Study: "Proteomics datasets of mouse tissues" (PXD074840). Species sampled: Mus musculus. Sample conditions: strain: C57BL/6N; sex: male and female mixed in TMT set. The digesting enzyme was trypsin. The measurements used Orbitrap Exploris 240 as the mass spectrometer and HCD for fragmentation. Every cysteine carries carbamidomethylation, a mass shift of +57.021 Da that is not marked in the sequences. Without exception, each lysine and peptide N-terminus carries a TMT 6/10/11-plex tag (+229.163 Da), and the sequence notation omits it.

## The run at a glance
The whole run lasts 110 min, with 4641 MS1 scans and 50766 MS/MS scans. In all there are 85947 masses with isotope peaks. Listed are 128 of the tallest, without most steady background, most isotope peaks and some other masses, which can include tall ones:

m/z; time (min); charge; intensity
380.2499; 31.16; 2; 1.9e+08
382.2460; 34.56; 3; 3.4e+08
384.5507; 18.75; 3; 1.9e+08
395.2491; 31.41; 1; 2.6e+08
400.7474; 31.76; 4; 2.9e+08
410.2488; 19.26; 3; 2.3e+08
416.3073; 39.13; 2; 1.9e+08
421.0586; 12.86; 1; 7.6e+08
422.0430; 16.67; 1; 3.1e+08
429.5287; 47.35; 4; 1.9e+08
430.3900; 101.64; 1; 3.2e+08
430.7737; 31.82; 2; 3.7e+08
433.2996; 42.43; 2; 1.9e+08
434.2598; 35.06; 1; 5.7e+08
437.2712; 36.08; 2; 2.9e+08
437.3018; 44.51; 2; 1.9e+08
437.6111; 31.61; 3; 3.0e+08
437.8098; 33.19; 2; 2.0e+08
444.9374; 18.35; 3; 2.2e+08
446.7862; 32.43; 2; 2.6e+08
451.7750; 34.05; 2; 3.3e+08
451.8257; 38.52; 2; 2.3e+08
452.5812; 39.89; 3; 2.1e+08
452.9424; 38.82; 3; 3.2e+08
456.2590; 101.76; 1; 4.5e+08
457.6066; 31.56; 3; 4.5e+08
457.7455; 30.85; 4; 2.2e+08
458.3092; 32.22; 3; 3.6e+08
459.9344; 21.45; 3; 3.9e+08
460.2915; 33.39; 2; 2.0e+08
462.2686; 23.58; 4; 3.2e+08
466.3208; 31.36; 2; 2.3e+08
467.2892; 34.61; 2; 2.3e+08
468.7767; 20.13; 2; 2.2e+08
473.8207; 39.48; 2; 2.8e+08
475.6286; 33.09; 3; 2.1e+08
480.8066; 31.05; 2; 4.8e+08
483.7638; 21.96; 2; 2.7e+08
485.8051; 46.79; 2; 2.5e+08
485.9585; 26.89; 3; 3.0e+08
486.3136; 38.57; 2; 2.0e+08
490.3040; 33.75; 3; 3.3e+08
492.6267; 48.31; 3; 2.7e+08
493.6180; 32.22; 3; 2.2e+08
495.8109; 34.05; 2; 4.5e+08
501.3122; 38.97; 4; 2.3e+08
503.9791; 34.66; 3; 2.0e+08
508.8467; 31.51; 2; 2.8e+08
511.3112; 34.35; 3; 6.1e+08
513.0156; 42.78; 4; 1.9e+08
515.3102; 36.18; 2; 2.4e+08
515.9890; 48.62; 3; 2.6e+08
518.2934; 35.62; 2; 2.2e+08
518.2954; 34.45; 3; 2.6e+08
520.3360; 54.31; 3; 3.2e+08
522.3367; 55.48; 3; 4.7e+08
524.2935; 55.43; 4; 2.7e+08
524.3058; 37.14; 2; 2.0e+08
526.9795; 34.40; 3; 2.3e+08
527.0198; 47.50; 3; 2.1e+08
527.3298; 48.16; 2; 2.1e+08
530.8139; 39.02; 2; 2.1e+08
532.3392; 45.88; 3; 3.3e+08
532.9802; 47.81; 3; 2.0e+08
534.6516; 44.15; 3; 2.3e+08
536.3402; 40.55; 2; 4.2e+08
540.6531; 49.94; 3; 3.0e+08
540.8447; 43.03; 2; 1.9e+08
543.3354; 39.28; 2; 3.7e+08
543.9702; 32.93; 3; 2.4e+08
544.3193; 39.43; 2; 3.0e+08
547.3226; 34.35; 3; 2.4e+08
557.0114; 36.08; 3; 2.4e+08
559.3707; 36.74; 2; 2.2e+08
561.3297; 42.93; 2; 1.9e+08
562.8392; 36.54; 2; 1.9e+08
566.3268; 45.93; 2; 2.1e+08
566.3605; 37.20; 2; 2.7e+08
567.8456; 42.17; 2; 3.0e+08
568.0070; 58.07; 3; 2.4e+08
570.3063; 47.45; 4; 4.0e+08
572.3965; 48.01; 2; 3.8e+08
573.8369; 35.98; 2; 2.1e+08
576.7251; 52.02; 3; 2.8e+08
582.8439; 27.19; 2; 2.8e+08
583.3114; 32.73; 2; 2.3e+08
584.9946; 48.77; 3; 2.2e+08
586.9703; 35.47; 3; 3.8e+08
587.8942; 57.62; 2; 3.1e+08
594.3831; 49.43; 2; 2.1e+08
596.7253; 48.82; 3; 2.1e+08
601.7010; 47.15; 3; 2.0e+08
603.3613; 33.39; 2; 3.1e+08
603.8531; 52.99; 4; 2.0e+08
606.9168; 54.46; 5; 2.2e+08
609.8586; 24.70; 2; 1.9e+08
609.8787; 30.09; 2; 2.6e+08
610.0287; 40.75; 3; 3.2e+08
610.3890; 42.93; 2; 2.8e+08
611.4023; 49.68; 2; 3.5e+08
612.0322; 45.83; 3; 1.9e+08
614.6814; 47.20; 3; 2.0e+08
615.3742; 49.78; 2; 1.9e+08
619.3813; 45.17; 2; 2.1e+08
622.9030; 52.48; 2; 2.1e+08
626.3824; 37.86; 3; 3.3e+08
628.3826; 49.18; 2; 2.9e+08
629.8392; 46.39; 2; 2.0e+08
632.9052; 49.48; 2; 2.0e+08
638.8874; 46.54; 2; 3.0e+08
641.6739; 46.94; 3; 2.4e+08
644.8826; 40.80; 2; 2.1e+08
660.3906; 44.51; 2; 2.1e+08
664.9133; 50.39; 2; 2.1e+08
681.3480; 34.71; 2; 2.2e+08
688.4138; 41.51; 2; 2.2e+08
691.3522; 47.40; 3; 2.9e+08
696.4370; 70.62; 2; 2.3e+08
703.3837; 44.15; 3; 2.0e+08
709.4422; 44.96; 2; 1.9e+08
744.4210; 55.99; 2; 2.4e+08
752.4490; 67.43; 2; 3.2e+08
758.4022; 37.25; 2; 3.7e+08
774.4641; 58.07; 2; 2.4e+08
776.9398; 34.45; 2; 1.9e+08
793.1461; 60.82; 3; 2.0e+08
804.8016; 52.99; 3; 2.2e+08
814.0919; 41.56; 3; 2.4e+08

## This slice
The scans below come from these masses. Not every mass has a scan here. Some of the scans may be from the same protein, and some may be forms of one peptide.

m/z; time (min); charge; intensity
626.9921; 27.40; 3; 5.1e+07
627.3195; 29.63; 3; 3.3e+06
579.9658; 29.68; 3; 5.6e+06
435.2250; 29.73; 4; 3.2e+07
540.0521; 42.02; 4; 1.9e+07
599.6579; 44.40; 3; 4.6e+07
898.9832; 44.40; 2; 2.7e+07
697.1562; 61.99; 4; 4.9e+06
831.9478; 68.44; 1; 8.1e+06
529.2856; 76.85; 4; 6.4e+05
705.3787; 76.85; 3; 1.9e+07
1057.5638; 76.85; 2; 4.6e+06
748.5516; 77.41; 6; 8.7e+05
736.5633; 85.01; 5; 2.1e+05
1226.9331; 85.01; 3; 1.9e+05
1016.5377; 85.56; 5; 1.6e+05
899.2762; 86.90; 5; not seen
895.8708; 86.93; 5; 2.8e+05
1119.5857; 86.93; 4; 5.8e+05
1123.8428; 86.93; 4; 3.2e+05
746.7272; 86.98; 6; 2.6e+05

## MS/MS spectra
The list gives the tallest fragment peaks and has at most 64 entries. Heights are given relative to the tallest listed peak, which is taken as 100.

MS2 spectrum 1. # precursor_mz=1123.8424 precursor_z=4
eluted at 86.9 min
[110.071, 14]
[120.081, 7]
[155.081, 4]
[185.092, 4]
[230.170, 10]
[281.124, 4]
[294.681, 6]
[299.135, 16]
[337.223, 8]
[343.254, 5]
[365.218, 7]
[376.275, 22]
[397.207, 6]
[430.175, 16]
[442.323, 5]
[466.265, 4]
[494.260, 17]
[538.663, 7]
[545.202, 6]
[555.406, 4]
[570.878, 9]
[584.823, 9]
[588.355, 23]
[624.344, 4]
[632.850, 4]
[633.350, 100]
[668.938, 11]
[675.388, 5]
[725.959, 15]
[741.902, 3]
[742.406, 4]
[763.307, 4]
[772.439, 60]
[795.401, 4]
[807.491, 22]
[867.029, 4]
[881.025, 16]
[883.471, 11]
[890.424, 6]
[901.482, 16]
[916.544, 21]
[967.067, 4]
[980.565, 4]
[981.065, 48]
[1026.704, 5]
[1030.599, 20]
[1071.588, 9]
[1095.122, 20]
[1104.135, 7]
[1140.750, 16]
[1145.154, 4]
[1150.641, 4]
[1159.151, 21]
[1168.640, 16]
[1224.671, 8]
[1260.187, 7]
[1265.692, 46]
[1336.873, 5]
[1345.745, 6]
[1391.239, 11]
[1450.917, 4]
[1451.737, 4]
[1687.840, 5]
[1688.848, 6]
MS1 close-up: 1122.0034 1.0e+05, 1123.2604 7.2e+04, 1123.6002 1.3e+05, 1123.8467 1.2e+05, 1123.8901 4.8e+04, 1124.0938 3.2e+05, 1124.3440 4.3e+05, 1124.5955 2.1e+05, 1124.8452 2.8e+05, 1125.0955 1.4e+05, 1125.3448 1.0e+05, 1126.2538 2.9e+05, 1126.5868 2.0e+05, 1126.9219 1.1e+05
Peaks accounted for:
- y1, 376.275
- y3, 588.355
- y3++, 294.681
- y4, 675.388
- y5, 772.439
- y6, 901.482
- y8, 1071.588
- y9, 1168.640
- y9++, 584.823
- y10, 1265.692
- y10++, 633.350
- b1, 343.254
- b2, 442.323
- b3, 555.406
- b5, 1026.704
- b6, 1140.750
- b6++, 570.878
- b8, 1336.873
- b8++, 668.938
- b9, 1450.917
- b9++, 725.959
- b10++, 807.491
- b11++, 881.025
- b12++, 916.544
- b13++, 981.065
- b14++, 1030.599
- b15++, 1095.122
- b16++, 1159.151
- b17++, 1224.671
- b18++, 1260.187
- b20++, 1391.239
- y6-H2O, 883.471
- y10-H2O++, 624.344
- int PG, 155.081
- int PS, 185.092
- int PSN-H2O, 281.124
- int PSN, 299.135
- int PPGI, 365.218
- int PGIE, 397.207
- int PPGIE, 494.260
- Imm-F, 120.081
- cleaved tag, 230.170
Likeliest peptide: LVLNKNPVNYFAEVEQMAFDPSNM[Oxidation]PPGIEPSPDK isolated at M+1 (80%); alternatively LVLNKNPVNYFAEVEQMAFDP[Oxidation]SNMPPGIEPSPDK isolated at M+1 (5%)
The peaks do not settle the modification site.
Source protein: Catalase (Cat, P24270)

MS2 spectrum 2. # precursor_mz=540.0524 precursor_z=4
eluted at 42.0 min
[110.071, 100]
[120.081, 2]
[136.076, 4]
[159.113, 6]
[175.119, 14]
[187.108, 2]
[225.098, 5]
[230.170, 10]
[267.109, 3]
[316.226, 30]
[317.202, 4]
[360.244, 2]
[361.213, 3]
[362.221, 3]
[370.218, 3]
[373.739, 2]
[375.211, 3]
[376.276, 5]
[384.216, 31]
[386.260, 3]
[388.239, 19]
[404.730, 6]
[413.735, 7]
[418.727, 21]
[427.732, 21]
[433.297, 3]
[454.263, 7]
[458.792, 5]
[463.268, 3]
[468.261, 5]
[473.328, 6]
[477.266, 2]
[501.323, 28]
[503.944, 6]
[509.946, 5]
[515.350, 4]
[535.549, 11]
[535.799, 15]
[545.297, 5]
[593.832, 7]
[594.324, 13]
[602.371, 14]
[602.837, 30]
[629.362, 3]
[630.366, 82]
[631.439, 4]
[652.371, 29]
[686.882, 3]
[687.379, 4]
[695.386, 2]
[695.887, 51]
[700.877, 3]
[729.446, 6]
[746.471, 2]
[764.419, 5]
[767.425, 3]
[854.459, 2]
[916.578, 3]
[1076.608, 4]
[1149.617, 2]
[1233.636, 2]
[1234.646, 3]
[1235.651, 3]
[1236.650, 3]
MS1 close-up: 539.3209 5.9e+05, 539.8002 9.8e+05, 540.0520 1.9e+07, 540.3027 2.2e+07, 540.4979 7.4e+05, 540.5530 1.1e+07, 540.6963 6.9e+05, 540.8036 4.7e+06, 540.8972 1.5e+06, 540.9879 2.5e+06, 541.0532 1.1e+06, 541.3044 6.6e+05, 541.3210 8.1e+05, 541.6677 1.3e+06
Peaks accounted for:
- y1, 175.119
- y3, 631.439
- y3++, 316.226
- y4, 746.471
- y4++, 373.739
- y6, 916.578
- y6++, 458.792
- y7, 1076.608
- y8++, 602.837
- y9++, 652.371
- y10++, 695.887
- y11++, 764.419
- y11+++, 509.946
- b1, 317.202
- b2, 388.239
- b3, 501.323
- b4, 630.366
- b5, 767.425
- b5++, 384.216
- b6, 854.459
- b6++, 427.732
- b7++, 477.266
- y2-NH3, 515.350
- y4-NH3, 729.446
- y8-H2O++, 593.832
- y8-NH3++, 594.324
- y10-H2O++, 686.882
- y10-NH3++, 687.379
- b5-H2O++, 375.211
- b6-H2O++, 418.727
- b7-H2O++, 468.261
- a2, 360.244
- a3, 473.328
- a4, 602.371
- p-H2O++++, 535.549
- p-NH3++++, 535.799
- int SV-CO, 159.113
- int SV, 187.108
- int HS, 225.098
- int EH, 267.109
- Imm-H, 110.071
- cleaved tag, 230.170
Likeliest peptide: SALEHSVQCAVDVKR (99%)
Source protein: Catalase (Cat, P24270)

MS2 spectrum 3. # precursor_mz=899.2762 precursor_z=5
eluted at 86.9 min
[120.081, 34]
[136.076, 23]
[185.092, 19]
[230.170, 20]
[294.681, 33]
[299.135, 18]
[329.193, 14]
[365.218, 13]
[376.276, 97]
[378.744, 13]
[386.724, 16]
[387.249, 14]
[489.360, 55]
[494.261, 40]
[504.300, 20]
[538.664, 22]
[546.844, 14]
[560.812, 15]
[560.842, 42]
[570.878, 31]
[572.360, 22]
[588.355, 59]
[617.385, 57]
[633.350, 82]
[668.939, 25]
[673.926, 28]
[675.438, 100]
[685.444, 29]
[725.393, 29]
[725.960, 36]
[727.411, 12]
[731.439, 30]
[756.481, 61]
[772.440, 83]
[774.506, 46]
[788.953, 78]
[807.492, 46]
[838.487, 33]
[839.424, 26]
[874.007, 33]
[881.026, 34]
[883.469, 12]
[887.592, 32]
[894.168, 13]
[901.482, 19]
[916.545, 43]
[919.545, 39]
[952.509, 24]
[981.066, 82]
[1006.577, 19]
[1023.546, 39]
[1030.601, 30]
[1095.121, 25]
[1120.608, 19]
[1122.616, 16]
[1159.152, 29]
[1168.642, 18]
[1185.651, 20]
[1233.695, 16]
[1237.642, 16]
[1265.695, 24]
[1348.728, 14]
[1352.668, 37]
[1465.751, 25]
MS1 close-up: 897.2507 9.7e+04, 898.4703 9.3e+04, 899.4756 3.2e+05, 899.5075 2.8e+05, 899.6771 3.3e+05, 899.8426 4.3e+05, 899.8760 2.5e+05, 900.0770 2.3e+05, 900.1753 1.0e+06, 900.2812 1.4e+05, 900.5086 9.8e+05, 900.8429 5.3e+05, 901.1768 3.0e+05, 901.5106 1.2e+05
Peaks accounted for:
- y1, 376.276
- y3, 588.355
- y3++, 294.681
- y5, 772.440
- y5++, 386.724
- y6, 901.482
- y9, 1168.642
- y10, 1265.695
- y10++, 633.350
- b6++, 570.878
- b8++, 668.939
- b9++, 725.960
- b10++, 807.492
- b11++, 881.026
- b12++, 916.545
- b13++, 981.066
- b14++, 1030.601
- b15++, 1095.121
- b16++, 1159.152
- y4-H2O++, 329.193
- y6-H2O, 883.469
- y11-CH4SO, 1348.728
- int PS, 185.092
- int PSN, 299.135
- int PPGI, 365.218
- int PPGIE, 494.261
- Imm-F, 120.081
- Imm-Y, 136.076
- cleaved tag, 230.170
Likeliest peptide: LVLNKNPVNYFAEVEQMAFDPSNM[Oxidation]PPGIEPSPDK isolated at M+1 (50%); alternatively LVLNKNPVNYFAEVEQM[Oxidation]AFDPSNMPPGIEPSPDK isolated at M+1 (35%)
The peaks do not settle the modification site.
Source protein: Catalase (Cat, P24270)

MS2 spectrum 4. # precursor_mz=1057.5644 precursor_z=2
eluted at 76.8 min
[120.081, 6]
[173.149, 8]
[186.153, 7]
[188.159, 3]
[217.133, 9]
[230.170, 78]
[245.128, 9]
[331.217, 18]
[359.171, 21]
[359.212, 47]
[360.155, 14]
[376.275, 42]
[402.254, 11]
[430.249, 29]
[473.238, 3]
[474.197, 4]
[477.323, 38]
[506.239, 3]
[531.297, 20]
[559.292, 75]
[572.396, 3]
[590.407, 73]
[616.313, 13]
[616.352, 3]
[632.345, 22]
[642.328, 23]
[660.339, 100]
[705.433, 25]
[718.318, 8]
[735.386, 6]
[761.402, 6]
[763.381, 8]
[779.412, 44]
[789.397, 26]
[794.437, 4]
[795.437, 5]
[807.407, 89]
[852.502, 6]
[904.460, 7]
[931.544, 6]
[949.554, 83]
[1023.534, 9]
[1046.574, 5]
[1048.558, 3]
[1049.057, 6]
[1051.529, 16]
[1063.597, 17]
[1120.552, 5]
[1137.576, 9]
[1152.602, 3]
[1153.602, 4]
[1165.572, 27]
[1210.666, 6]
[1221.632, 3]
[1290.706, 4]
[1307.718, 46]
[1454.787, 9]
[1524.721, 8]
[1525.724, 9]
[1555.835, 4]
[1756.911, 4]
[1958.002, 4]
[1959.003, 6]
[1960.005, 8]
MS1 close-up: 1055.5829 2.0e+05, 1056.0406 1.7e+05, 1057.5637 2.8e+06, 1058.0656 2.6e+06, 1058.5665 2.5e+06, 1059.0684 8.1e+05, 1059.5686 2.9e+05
Peaks accounted for:
- y1, 376.275
- y2, 477.323
- y3, 590.407
- y4, 705.433
- y5, 852.502
- y6, 949.554
- y7, 1063.597
- y8, 1210.666
- y9, 1307.718
- y10, 1454.787
- y11, 1555.835
- b1, 359.212
- b2, 430.249
- b3, 559.292
- b4, 660.339
- b5, 807.407
- b6, 904.460
- b7, 1051.529
- b8, 1165.572
- b11, 1524.721
- y3-H2O, 572.396
- y6-H2O, 931.544
- y7-NH3, 1046.574
- b4-H2O, 642.328
- b5-H2O, 789.397
- a1, 331.217
- a2, 402.254
- a3, 531.297
- a4, 632.345
- a5, 779.412
- a7, 1023.534
- a8, 1137.576
- p-H2O++, 1048.558
- p-NH3++, 1049.057
- int FP-CO, 217.133
- int FP, 245.128
- int PFN, 359.171
- int PFD, 360.155
- int PFDL, 473.238
- int NPFD, 474.197
- int FPFN, 506.239
- int PFNPFD, 718.318
- Imm-F, 120.081
- cleaved tag, 230.170
- b11 M+1, 1525.724
Likeliest peptide: EAETFPFNPFDLTK (99%)
Source protein: Catalase (Cat, P24270)

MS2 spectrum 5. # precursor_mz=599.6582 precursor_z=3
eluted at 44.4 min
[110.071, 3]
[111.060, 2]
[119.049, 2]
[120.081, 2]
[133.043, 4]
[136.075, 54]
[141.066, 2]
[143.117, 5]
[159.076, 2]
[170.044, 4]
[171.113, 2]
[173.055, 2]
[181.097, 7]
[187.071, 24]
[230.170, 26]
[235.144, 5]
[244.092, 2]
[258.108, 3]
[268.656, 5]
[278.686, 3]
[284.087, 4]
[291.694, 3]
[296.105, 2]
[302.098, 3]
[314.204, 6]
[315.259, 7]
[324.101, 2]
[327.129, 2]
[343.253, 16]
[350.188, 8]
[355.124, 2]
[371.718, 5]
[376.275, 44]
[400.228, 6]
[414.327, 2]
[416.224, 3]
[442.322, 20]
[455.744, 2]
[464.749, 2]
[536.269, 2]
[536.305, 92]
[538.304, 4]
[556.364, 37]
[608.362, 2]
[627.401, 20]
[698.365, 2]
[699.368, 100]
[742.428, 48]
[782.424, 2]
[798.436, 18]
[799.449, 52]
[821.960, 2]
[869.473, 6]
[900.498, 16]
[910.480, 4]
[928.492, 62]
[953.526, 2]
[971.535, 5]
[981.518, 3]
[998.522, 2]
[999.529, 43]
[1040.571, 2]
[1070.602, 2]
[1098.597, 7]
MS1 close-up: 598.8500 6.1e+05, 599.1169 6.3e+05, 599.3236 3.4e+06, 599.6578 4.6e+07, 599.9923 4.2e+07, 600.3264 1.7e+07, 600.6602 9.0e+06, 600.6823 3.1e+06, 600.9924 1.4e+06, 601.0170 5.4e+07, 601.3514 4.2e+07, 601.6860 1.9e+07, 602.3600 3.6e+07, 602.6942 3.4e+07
Peaks accounted for:
- y1, 376.275
- y2, 536.305
- y2++, 268.656
- y3, 699.368
- y3++, 350.188
- y4, 798.436
- y5, 869.473
- y6, 998.522
- b1, 343.253
- b2, 442.322
- b3, 556.364
- b4, 627.401
- b5, 742.428
- b6, 799.449
- b7, 928.492
- b8, 999.529
- b9, 1098.597
- b6-NH3, 782.424
- b7-H2O, 910.480
- b8-H2O, 981.518
- a1, 315.259
- a2, 414.327
- a7, 900.498
- a8, 971.535
- a9, 1070.602
- int AV-CO, 143.117
- int AD-CO, 159.076
- int AV, 171.113
- int DG, 173.055
- int AD, 187.071
- int ADG, 244.092
- int GEA, 258.108
- int DGE-H2O, 284.087
- int YC-CO, 296.105
- int DGE, 302.098
- int YC, 324.101
- Imm-C(cam), 133.043
- Imm-Y, 136.075
- cleaved tag, 230.170
Likeliest peptide: LVNADGEAVYCK (99%)
Source protein: Catalase (Cat, P24270)

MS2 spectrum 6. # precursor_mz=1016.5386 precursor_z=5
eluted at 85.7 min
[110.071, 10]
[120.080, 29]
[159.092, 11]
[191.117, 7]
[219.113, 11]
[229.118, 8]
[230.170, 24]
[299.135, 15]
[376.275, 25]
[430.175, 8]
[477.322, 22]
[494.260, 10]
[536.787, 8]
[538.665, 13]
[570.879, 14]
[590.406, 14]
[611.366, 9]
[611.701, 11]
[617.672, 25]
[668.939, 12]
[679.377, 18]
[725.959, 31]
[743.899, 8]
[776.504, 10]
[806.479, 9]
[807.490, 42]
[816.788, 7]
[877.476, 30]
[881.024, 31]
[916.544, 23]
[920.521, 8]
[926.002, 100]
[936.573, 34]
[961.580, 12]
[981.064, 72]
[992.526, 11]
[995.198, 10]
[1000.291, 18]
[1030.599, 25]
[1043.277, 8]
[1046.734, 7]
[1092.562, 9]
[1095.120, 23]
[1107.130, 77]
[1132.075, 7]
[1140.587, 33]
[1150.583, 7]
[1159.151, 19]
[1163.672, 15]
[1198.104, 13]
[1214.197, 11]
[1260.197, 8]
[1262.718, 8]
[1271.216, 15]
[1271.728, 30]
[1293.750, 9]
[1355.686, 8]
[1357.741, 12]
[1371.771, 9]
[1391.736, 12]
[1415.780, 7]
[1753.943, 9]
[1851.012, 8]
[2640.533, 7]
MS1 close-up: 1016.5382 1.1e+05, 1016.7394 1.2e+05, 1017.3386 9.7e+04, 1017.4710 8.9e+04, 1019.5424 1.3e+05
Peaks accounted for:
- y6, 961.580
- y10, 1357.741
- y10++, 679.377
- y11++, 743.899
- y14, 1753.943
- y14++, 877.476
- y15, 1851.012
- y15++, 926.002
- y15+++, 617.672
- y19++, 1140.587
- y20++, 1198.104
- b6++, 570.879
- b8++, 668.939
- b9++, 725.959
- b10++, 807.490
- b11++, 881.024
- b12++, 916.544
- b13++, 981.064
- b14++, 1030.599
- b15++, 1095.120
- b16++, 1159.151
- y19-NH3++, 1132.075
- int FA-CO, 191.117
- int FA, 219.113
- int EV, 229.118
- int PSN, 299.135
- int PSNM, 430.175
- int PPGIE, 494.260
- Imm-F, 120.080
- cleaved tag, 230.170
Likeliest peptide: LVLNKNPVNYFAEVEQM[Oxidation]AFDPSNMPPGIEPSPDKMLQGR isolated at M+2 (85%)
Source protein: Catalase (Cat, P24270)

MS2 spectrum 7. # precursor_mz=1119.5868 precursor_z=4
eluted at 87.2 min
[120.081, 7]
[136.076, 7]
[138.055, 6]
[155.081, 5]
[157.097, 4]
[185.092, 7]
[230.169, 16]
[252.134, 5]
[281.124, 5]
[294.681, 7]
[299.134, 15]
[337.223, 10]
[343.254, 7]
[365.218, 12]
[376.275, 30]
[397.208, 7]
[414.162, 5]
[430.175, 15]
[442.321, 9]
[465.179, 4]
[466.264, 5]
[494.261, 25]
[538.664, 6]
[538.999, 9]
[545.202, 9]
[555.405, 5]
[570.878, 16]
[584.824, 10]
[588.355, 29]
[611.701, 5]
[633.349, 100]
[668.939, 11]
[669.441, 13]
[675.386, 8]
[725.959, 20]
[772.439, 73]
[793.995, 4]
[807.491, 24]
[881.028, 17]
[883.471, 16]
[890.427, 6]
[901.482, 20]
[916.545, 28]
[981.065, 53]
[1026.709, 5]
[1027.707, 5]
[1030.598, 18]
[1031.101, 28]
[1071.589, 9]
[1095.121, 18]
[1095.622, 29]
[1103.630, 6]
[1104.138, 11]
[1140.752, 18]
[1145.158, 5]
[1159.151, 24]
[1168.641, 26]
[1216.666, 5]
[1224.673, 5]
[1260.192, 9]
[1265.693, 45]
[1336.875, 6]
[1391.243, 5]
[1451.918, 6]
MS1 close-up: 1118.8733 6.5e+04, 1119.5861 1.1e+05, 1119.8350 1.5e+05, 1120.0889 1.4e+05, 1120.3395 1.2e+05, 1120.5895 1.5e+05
Peaks accounted for:
- y1, 376.275
- y3, 588.355
- y3++, 294.681
- y4, 675.386
- y5, 772.439
- y6, 901.482
- y8, 1071.589
- y9, 1168.641
- y9++, 584.824
- y10, 1265.693
- y10++, 633.349
- b1, 343.254
- b2, 442.321
- b3, 555.405
- b5, 1026.709
- b6, 1140.752
- b6++, 570.878
- b8, 1336.875
- b8++, 668.939
- b9++, 725.959
- b10++, 807.491
- b11++, 881.028
- b12++, 916.545
- b13++, 981.065
- b14++, 1030.598
- b15++, 1095.121
- b16++, 1159.151
- b17++, 1224.673
- b18++, 1260.192
- b20++, 1391.243
- y6-H2O, 883.471
- int PG, 155.081
- int PS-CO, 157.097
- int PS, 185.092
- int PPG, 252.134
- int PSN-H2O, 281.124
- int PSN, 299.134
- int PPGI, 365.218
- int PGIE, 397.208
- int DPSN, 414.162
- int PSNM, 430.175
- int MAFD, 465.179
- int PPGIE, 494.261
- Imm-F, 120.081
- Imm-Y, 136.076
- cleaved tag, 230.169
- b8++ M+1, 669.441
- b5 M+1, 1027.707
- b14++ M+1, 1031.101
- b15++ M+1, 1095.622
Likeliest peptide: LVLNKNPVNYFAEVEQMAFDPSNMPPGIEPSPDK (99%)
Source protein: Catalase (Cat, P24270)

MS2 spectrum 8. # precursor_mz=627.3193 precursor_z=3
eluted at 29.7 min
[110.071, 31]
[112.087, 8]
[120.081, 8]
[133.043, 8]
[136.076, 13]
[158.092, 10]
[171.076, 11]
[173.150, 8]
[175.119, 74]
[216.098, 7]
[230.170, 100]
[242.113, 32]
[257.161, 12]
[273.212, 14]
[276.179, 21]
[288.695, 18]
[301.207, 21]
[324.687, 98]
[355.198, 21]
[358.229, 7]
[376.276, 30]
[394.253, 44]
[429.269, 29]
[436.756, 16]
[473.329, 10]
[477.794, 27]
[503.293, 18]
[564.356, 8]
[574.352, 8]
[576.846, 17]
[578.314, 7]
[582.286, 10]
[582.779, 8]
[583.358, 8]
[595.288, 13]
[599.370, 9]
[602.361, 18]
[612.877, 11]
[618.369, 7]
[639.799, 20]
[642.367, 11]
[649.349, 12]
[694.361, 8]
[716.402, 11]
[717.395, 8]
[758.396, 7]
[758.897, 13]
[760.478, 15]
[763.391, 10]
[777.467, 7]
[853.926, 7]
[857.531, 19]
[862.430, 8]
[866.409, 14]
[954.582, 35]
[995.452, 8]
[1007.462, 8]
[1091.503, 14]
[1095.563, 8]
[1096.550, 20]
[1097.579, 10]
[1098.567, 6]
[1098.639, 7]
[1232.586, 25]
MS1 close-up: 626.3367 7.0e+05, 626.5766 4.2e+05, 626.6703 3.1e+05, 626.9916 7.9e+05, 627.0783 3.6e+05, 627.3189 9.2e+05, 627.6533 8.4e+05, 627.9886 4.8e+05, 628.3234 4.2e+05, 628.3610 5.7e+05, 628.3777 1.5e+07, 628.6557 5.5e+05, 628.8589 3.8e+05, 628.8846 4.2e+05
Peaks accounted for:
- y1, 175.119
- y4, 503.293
- y5, 602.361
- y6, 716.402
- y11, 1232.586
- b3++, 324.687
- b8++, 582.779
- b9++, 639.799
- y1-NH3, 158.092
- y2-NH3, 257.161
- Imm-R-NH3, 112.087
- Imm-F, 120.081
- cleaved tag, 230.170
Likeliest peptide: RFN[Deamidated]SANEDNVTQVR (65%)
Source protein: Catalase (Cat, P24270), if the peptide is right

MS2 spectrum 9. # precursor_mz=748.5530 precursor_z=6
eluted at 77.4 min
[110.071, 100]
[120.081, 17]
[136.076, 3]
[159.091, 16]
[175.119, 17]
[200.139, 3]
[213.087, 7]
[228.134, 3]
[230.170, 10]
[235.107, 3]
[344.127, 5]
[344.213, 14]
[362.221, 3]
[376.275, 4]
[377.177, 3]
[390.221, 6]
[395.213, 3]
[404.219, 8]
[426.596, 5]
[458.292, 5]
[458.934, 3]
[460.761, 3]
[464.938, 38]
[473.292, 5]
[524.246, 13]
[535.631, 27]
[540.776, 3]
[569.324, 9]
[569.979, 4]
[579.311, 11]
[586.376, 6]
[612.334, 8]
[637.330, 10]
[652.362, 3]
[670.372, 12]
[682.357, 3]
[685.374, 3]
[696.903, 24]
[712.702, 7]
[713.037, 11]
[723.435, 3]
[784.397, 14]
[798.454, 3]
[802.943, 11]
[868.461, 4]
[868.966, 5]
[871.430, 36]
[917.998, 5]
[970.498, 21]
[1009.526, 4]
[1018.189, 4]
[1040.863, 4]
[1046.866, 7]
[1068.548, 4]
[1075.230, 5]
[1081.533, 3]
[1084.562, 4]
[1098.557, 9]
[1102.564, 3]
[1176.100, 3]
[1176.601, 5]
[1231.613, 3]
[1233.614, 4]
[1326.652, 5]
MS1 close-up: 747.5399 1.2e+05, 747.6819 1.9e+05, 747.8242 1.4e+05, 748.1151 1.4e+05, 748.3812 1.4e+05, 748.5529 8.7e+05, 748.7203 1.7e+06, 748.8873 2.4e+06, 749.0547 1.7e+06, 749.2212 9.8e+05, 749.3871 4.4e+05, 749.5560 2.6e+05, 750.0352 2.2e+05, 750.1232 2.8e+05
Peaks accounted for:
- y1, 175.119
- y3, 377.177
- y4, 524.246
- y5, 637.330
- y6, 784.397
- y7, 871.430
- y8, 970.498
- y9, 1098.557
- y17++, 1009.526
- y18++, 1102.564
- y19++, 1176.100
- y20++, 1233.614
- y21++, 1326.652
- b1, 344.213
- b3, 569.324
- b4, 670.372
- b5++, 404.219
- b6++, 460.761
- b7+++, 426.596
- b8++, 696.903
- b8+++, 464.938
- b10++, 802.943
- b10+++, 535.631
- b11++, 868.461
- b11+++, 579.311
- b12++, 917.998
- b12+++, 612.334
- b14++, 1068.548
- b14+++, 712.702
- b22+++, 1046.866
- b23+++, 1084.562
- y9-NH3, 1081.533
- y9-H2O++, 540.776
- b4-H2O, 652.362
- b5-H2O++, 395.213
- int QV-CO, 200.139
- int DP, 213.087
- int QV, 228.134
- int SF, 235.107
- int PDM, 344.127
- int KD, 473.292
- int LKD, 586.376
- int KDPD, 685.374
- int HLKD, 723.435
- Imm-H, 110.071
- Imm-F, 120.081
- Imm-W, 159.091
- cleaved tag, 230.170
- b14+++ M+1, 713.037
- b11++ M+1, 868.966
- y19++ M+1, 1176.601
Likeliest peptide: NPQTHLKDPDMVWDFWSLRPESLHQVSFLFSDR (99%)
Source protein: Catalase (Cat, P24270)

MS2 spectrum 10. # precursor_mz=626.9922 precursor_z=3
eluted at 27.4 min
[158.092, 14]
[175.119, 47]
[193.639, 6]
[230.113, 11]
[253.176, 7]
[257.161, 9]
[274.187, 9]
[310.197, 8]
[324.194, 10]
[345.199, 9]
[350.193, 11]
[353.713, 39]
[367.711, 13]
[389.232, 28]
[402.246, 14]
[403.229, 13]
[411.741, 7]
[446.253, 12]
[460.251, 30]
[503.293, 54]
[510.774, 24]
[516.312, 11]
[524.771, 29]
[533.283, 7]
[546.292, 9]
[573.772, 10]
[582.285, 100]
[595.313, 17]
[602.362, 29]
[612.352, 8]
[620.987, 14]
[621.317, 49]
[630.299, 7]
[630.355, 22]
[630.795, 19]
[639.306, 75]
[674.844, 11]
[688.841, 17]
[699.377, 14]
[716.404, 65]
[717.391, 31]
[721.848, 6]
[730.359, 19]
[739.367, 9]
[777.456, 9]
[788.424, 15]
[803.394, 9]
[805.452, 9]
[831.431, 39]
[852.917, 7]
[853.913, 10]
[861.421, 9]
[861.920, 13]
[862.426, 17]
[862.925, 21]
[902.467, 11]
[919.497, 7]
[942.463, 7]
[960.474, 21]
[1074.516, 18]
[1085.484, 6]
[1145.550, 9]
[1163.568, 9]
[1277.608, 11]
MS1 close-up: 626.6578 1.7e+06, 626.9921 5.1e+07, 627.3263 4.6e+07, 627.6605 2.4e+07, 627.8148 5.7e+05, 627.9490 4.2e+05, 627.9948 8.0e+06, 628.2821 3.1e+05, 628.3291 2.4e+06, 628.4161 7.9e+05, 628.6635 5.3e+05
Peaks accounted for:
- y1, 175.119
- y2, 274.187
- y3, 402.246
- y4, 503.293
- y5, 602.362
- y6, 716.404
- y7, 831.431
- y8, 960.474
- y9, 1074.516
- y10, 1145.550
- b1++, 193.639
- b3++, 324.194
- b4++, 367.711
- b5, 805.452
- b5++, 403.229
- b6, 919.497
- b6++, 460.251
- b7++, 524.771
- b8, 1163.568
- b8++, 582.285
- b9, 1277.608
- b9++, 639.306
- b10++, 688.841
- b11++, 739.367
- b12++, 803.394
- y1-NH3, 158.092
- y2-NH3, 257.161
- y6-NH3, 699.377
- y6-NH3++, 350.193
- y8-H2O, 942.463
- b2-NH3, 516.312
- b3-NH3, 630.355
- b4-NH3, 717.391
- b5-NH3, 788.424
- b6-NH3, 902.467
- b8-NH3++, 573.772
- b9-H2O++, 630.299
- b9-NH3++, 630.795
- b11-H2O++, 730.359
- a5, 777.456
- p-H2O+++, 620.987
- p-NH3+++, 621.317
- int TQ, 230.113
Likeliest peptide: RFNSANEDNVTQVR (99%)
Source protein: Catalase (Cat, P24270)

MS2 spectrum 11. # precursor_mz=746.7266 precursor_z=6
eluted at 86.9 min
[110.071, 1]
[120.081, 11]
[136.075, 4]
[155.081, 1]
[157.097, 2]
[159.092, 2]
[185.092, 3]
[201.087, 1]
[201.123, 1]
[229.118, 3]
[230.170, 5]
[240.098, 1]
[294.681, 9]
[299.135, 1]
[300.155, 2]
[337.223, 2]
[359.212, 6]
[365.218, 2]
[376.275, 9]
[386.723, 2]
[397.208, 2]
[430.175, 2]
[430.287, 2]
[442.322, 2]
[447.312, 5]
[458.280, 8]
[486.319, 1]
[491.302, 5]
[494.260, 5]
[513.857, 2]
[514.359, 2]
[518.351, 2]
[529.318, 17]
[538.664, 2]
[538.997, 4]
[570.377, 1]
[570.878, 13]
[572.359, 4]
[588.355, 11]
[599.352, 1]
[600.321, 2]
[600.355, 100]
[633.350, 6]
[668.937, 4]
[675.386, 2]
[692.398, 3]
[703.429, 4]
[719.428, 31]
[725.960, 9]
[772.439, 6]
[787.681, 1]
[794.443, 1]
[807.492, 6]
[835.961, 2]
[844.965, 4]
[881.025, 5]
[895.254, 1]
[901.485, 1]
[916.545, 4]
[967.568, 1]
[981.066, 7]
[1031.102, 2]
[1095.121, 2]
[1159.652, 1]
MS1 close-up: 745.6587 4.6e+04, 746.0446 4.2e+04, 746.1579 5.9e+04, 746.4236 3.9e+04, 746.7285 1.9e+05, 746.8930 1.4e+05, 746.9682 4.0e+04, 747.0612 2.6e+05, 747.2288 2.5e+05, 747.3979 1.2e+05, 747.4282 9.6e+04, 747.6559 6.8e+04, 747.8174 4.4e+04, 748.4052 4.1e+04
The same neutral mass as scan 7, at another charge and at about the same time. Shared peaks include scan 7's b15++, y1, y3, y3++, y4, y5, y6 and y10++.
Peaks accounted for:
- y1, 376.275
- y2, 491.302
- y3, 588.355
- y3++, 294.681
- y4, 675.386
- y5, 772.439
- y5++, 386.723
- y6, 901.485
- y10++, 633.350
- b2, 442.322
- b5++, 513.857
- b6++, 570.878
- b8++, 668.937
- b9++, 725.960
- b10++, 807.492
- b11++, 881.025
- b12++, 916.545
- b13++, 981.066
- b15++, 1095.121
- int PSN, 299.135
- int AEV, 300.155
- int PPGI, 365.218
- int PGIE, 397.208
- int PSNM, 430.175
- int PPGIE, 494.260
- Imm-F, 120.081
- Imm-Y, 136.075
- cleaved tag, 230.170
- b5++ M+1, 514.359
Likeliest peptide: LVLNKNPVNYFAEVEQMAFDPSNMPPGIEPSPDK (99%)
Source protein: Catalase (Cat, P24270)

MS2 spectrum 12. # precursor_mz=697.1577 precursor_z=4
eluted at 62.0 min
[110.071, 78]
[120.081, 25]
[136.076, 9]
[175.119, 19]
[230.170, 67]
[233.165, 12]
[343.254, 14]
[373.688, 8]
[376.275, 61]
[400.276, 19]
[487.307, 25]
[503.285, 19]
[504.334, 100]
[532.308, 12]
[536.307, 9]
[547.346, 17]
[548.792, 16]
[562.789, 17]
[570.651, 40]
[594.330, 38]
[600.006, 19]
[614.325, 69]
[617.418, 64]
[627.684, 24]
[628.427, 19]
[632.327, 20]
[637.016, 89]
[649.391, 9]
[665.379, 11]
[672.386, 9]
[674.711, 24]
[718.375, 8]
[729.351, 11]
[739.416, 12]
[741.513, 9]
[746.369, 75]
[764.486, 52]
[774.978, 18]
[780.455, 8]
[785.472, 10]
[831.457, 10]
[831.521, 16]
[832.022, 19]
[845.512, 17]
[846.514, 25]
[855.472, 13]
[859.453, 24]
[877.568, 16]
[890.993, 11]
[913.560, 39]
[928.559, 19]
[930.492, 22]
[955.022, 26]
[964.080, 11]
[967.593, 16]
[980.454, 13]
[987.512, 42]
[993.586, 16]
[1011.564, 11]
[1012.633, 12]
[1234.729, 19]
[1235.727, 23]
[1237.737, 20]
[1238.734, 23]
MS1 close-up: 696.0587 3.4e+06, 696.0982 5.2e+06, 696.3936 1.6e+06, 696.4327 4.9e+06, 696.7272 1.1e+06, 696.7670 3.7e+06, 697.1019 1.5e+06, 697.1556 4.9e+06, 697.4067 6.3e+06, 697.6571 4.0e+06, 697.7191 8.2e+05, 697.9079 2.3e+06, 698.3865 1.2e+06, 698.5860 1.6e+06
Peaks accounted for:
- y1, 376.275
- y2, 504.334
- y3, 617.418
- y4, 764.486
- y5, 877.568
- y9++, 774.978
- y10++, 831.521
- y12++, 928.559
- y13++, 964.080
- b1, 343.254
- b2, 503.285
- b3, 632.327
- b4, 746.369
- b5, 859.453
- b6, 930.492
- b7, 987.512
- b8++, 562.789
- b10+++, 532.308
- b11++, 855.472
- b11+++, 570.651
- b12++, 890.993
- b12+++, 594.330
- b13++, 955.022
- b13+++, 637.016
- b14++, 1011.564
- b14+++, 674.711
- y2-NH3, 487.307
- a4, 718.375
- a5, 831.457
- int KDAQ, 672.386
- Imm-H, 110.071
- Imm-F, 120.081
- cleaved tag, 230.170
- y10++ M+1, 832.022
Likeliest peptide: LCENIAGHLKDAQLFIQK (99%)
Source protein: Catalase (Cat, P24270)

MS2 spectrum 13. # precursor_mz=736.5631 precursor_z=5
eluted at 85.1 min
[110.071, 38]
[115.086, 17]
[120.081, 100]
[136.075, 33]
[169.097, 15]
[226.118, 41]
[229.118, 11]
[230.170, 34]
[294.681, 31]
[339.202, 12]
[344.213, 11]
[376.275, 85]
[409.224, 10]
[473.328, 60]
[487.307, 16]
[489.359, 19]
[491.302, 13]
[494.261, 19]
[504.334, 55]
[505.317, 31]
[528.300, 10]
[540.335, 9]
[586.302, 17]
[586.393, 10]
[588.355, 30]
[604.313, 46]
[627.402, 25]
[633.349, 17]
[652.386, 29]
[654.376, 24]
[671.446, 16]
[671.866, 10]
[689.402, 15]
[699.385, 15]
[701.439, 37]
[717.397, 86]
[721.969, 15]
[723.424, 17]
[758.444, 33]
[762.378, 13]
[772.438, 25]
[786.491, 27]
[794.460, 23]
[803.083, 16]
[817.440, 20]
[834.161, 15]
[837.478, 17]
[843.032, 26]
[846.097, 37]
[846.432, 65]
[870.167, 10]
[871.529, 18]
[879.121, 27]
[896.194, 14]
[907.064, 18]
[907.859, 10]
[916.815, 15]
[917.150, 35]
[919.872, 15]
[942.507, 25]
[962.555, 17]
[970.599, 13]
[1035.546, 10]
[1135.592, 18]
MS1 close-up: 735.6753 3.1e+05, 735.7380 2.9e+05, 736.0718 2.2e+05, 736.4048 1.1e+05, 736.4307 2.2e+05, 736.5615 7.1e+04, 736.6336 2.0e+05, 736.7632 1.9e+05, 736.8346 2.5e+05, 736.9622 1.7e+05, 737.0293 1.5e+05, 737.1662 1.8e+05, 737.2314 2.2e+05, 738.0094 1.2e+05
Against scan 11, this peptide measures about 796.54 Da lighter. The peaks in common include scan 11's y1, y2, y3, y3++, y5 and y10++.
Peaks accounted for:
- y1, 376.275
- y2, 491.302
- y3, 588.355
- y3++, 294.681
- y5, 772.438
- y10++, 633.349
- b1, 344.213
- b3, 540.335
- b4, 654.376
- b5, 817.440
- b7, 1035.546
- int PPGIE, 494.261
- Imm-F, 120.081
- Imm-Y, 136.075
- cleaved tag, 230.170
Likeliest peptide: NPVNYFAEVEQMAFDPSNMPPGIEPSPDK (90%)
Source protein: Catalase (Cat, P24270)

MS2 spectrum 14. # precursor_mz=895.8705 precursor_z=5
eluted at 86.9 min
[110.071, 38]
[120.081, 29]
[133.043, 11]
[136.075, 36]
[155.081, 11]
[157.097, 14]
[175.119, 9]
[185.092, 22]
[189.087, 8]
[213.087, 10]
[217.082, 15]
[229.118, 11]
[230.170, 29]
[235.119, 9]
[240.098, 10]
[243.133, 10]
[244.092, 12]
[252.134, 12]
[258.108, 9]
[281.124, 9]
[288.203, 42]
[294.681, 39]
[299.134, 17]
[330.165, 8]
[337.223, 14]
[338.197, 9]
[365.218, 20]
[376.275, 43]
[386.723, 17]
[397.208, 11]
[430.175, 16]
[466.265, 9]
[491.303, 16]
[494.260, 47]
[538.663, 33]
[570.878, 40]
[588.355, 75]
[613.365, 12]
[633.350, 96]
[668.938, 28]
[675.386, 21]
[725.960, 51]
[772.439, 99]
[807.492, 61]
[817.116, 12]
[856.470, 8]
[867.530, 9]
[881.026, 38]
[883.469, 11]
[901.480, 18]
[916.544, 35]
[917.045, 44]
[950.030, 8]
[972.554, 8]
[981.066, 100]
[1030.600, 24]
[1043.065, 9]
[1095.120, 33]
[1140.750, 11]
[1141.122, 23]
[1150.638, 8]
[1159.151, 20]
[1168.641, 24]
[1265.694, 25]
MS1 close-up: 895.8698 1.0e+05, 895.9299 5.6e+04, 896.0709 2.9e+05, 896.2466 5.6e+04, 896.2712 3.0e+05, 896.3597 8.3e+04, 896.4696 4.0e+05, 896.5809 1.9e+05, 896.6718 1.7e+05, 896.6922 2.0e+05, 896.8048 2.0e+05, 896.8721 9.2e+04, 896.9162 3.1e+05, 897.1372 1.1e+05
The same neutral mass as scan 11, at another charge and at about the same time. Shared peaks include that scan's y2, y3, y3++, y4, y5, y5++, y6 and y10++.
Peaks accounted for:
- y1, 376.275
- y2, 491.303
- y3, 588.355
- y3++, 294.681
- y4, 675.386
- y4++, 338.197
- y5, 772.439
- y5++, 386.723
- y6, 901.480
- y9, 1168.641
- y10, 1265.694
- y10++, 633.350
- b6, 1140.750
- b6++, 570.878
- b8++, 668.938
- b9++, 725.960
- b10++, 807.492
- b11++, 881.026
- b12++, 916.544
- b13++, 981.066
- b14++, 1030.600
- b15++, 1095.120
- b16++, 1159.151
- y6-H2O, 883.469
- y9-H2O, 1150.638
- b13-NH3++, 972.554
- int PG, 155.081
- int PS-CO, 157.097
- int PS, 185.092
- int DP, 213.087
- int EV, 229.118
- int EQ-H2O, 240.098
- int IE, 243.133
- int PPG, 252.134
- int EQ, 258.108
- int PSN-H2O, 281.124
- int PSN, 299.134
- int PPGI, 365.218
- int PGIE, 397.208
- int PSNM, 430.175
- int PPGIE, 494.260
- Imm-F, 120.081
- Imm-Y, 136.075
- cleaved tag, 230.170
- b12++ M+1, 917.045
Likeliest peptide: LVLNKNPVNYFAEVEQMAFDPSNMPPGIEPSPDK (99%)
Source protein: Catalase (Cat, P24270)

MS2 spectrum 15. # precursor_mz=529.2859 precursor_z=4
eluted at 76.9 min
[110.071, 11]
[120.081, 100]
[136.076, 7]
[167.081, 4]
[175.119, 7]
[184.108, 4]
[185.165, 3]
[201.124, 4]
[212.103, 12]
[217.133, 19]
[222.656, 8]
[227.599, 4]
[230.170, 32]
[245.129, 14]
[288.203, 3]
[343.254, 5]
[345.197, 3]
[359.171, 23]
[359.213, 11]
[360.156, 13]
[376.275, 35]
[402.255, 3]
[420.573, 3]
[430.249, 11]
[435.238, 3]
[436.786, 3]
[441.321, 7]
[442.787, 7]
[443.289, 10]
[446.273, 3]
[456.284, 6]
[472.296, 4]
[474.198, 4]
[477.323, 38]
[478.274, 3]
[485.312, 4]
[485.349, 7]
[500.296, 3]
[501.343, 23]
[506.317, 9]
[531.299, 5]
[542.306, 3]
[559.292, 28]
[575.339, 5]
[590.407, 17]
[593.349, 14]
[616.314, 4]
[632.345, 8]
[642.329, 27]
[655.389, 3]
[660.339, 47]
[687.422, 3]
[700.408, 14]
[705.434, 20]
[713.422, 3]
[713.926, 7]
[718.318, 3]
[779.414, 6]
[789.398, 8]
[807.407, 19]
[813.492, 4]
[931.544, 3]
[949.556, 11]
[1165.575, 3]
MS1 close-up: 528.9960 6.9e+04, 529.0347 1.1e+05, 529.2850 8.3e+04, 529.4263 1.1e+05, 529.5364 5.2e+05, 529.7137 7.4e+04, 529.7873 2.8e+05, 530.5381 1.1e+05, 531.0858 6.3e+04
The same neutral mass as scan 4, in a different charge state and at about the same time. The peaks in common include that scan's b4, b5, b8, y1, y2, y3, y4 and y6.
Peaks accounted for:
- y1, 376.275
- y2, 477.323
- y3, 590.407
- y4, 705.434
- y6, 949.556
- b1, 359.213
- b2, 430.249
- b3, 559.292
- b4, 660.339
- b5, 807.407
- b8, 1165.575
- y4-H2O, 687.422
- y6-H2O, 931.544
- b4-H2O, 642.329
- b5-H2O, 789.398
- a2, 402.255
- a3, 531.299
- a4, 632.345
- a5, 779.414
- int NP-CO, 184.108
- int NP, 212.103
- int FP-CO, 217.133
- int FP, 245.129
- int PFN, 359.171
- int PFD, 360.156
- int NPFD, 474.198
- int PFNPFD, 718.318
- Imm-F, 120.081
- cleaved tag, 230.170
Likeliest peptide: EAETFPFNPFDLTK (99%)
Source protein: Catalase (Cat, P24270)

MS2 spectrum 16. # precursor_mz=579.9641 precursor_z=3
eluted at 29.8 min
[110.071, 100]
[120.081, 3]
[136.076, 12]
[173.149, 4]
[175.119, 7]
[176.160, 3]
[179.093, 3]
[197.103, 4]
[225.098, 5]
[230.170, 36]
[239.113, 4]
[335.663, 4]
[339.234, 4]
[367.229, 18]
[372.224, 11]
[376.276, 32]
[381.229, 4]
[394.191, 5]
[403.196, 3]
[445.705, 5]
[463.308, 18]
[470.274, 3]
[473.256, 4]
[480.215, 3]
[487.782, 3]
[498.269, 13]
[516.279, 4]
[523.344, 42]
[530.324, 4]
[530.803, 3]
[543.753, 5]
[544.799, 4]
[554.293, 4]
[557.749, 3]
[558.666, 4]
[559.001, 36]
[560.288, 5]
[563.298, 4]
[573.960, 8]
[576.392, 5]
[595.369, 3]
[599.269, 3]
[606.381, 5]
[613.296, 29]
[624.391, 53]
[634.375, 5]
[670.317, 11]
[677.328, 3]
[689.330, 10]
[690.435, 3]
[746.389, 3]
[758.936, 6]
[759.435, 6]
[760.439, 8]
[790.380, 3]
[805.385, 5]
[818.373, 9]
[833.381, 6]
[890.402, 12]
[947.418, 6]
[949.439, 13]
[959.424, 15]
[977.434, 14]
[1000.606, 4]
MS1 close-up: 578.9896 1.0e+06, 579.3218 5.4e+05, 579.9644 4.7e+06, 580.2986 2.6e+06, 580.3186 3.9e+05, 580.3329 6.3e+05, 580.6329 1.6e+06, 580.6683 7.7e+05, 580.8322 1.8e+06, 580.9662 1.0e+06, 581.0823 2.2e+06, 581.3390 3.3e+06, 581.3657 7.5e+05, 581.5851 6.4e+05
Peaks accounted for:
- y1, 376.276
- y2, 523.344
- y3, 624.391
- y4++, 381.229
- y8++, 563.298
- b1, 367.229
- b2, 498.269
- b3, 613.296
- b4, 670.317
- b4++, 335.663
- b5, 833.381
- b6, 890.402
- b6++, 445.705
- b7, 977.434
- b8++, 557.749
- y3-H2O, 606.381
- y4-H2O++, 372.224
- y8-H2O++, 554.293
- y10-H2O++, 677.328
- b7-H2O, 959.424
- b7-H2O++, 480.215
- b9-H2O++, 599.269
- a1, 339.234
- a2, 470.274
- a5, 805.385
- a7, 949.439
- p-H2O+++, 573.960
- int SH-CO, 197.103
- int SH, 225.098
- int HT, 239.113
- Imm-H, 110.071
- Imm-F, 120.081
- Imm-Y, 136.076
- cleaved tag, 230.170
Likeliest peptide: HMN[Deamidated]GYGSHTFK (99%)
Source protein: Catalase (Cat, P24270)

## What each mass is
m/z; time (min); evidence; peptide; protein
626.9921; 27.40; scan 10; RFNSANEDNVTQVR; Cat
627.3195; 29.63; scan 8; RFN[Deamidated]SANEDNVTQVR (uncertain); Cat, if the peptide is right
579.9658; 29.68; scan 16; HMN[Deamidated]GYGSHTFK; Cat
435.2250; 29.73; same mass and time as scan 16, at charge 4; HMN[Deamidated]GYGSHTFK; Cat
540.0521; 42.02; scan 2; SALEHSVQCAVDVKR; Cat
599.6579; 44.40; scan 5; LVNADGEAVYCK; Cat
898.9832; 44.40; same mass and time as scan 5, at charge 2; LVNADGEAVYCK; Cat
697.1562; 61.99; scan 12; LCENIAGHLKDAQLFIQK; Cat
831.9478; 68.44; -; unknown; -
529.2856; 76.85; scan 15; EAETFPFNPFDLTK; Cat
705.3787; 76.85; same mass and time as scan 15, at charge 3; EAETFPFNPFDLTK; Cat
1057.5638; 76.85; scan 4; EAETFPFNPFDLTK; Cat
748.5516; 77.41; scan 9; NPQTHLKDPDMVWDFWSLRPESLHQVSFLFSDR; Cat
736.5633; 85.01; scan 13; NPVNYFAEVEQMAFDPSNMPPGIEPSPDK; Cat
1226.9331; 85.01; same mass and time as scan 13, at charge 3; NPVNYFAEVEQMAFDPSNMPPGIEPSPDK; Cat
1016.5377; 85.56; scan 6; LVLNKNPVNYFAEVEQM[Oxidation]AFDPSNMPPGIEPSPDKMLQGR isolated at M+2; Cat
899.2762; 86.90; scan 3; LVLNKNPVNYFAEVEQMAFDPSNM[Oxidation]PPGIEPSPDK isolated at M+1 (site uncertain); Cat
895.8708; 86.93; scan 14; LVLNKNPVNYFAEVEQMAFDPSNMPPGIEPSPDK; Cat
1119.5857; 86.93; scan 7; LVLNKNPVNYFAEVEQMAFDPSNMPPGIEPSPDK; Cat
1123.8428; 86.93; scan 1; LVLNKNPVNYFAEVEQMAFDPSNM[Oxidation]PPGIEPSPDK isolated at M+1 (site uncertain); Cat
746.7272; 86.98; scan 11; LVLNKNPVNYFAEVEQMAFDPSNMPPGIEPSPDK; Cat

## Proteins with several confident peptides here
- Scans 1, 2, 3, 4, 5, 6, 7, 9, 10, 11, 12, 13, 14, 15 and 16: 10 peptides of Catalase (Cat, P24270). These scans cover residues 171-203, 211-233, 288-301, 316-354, 417-444 and 459-476 of its 527 residues. Scan 8 may belong here too.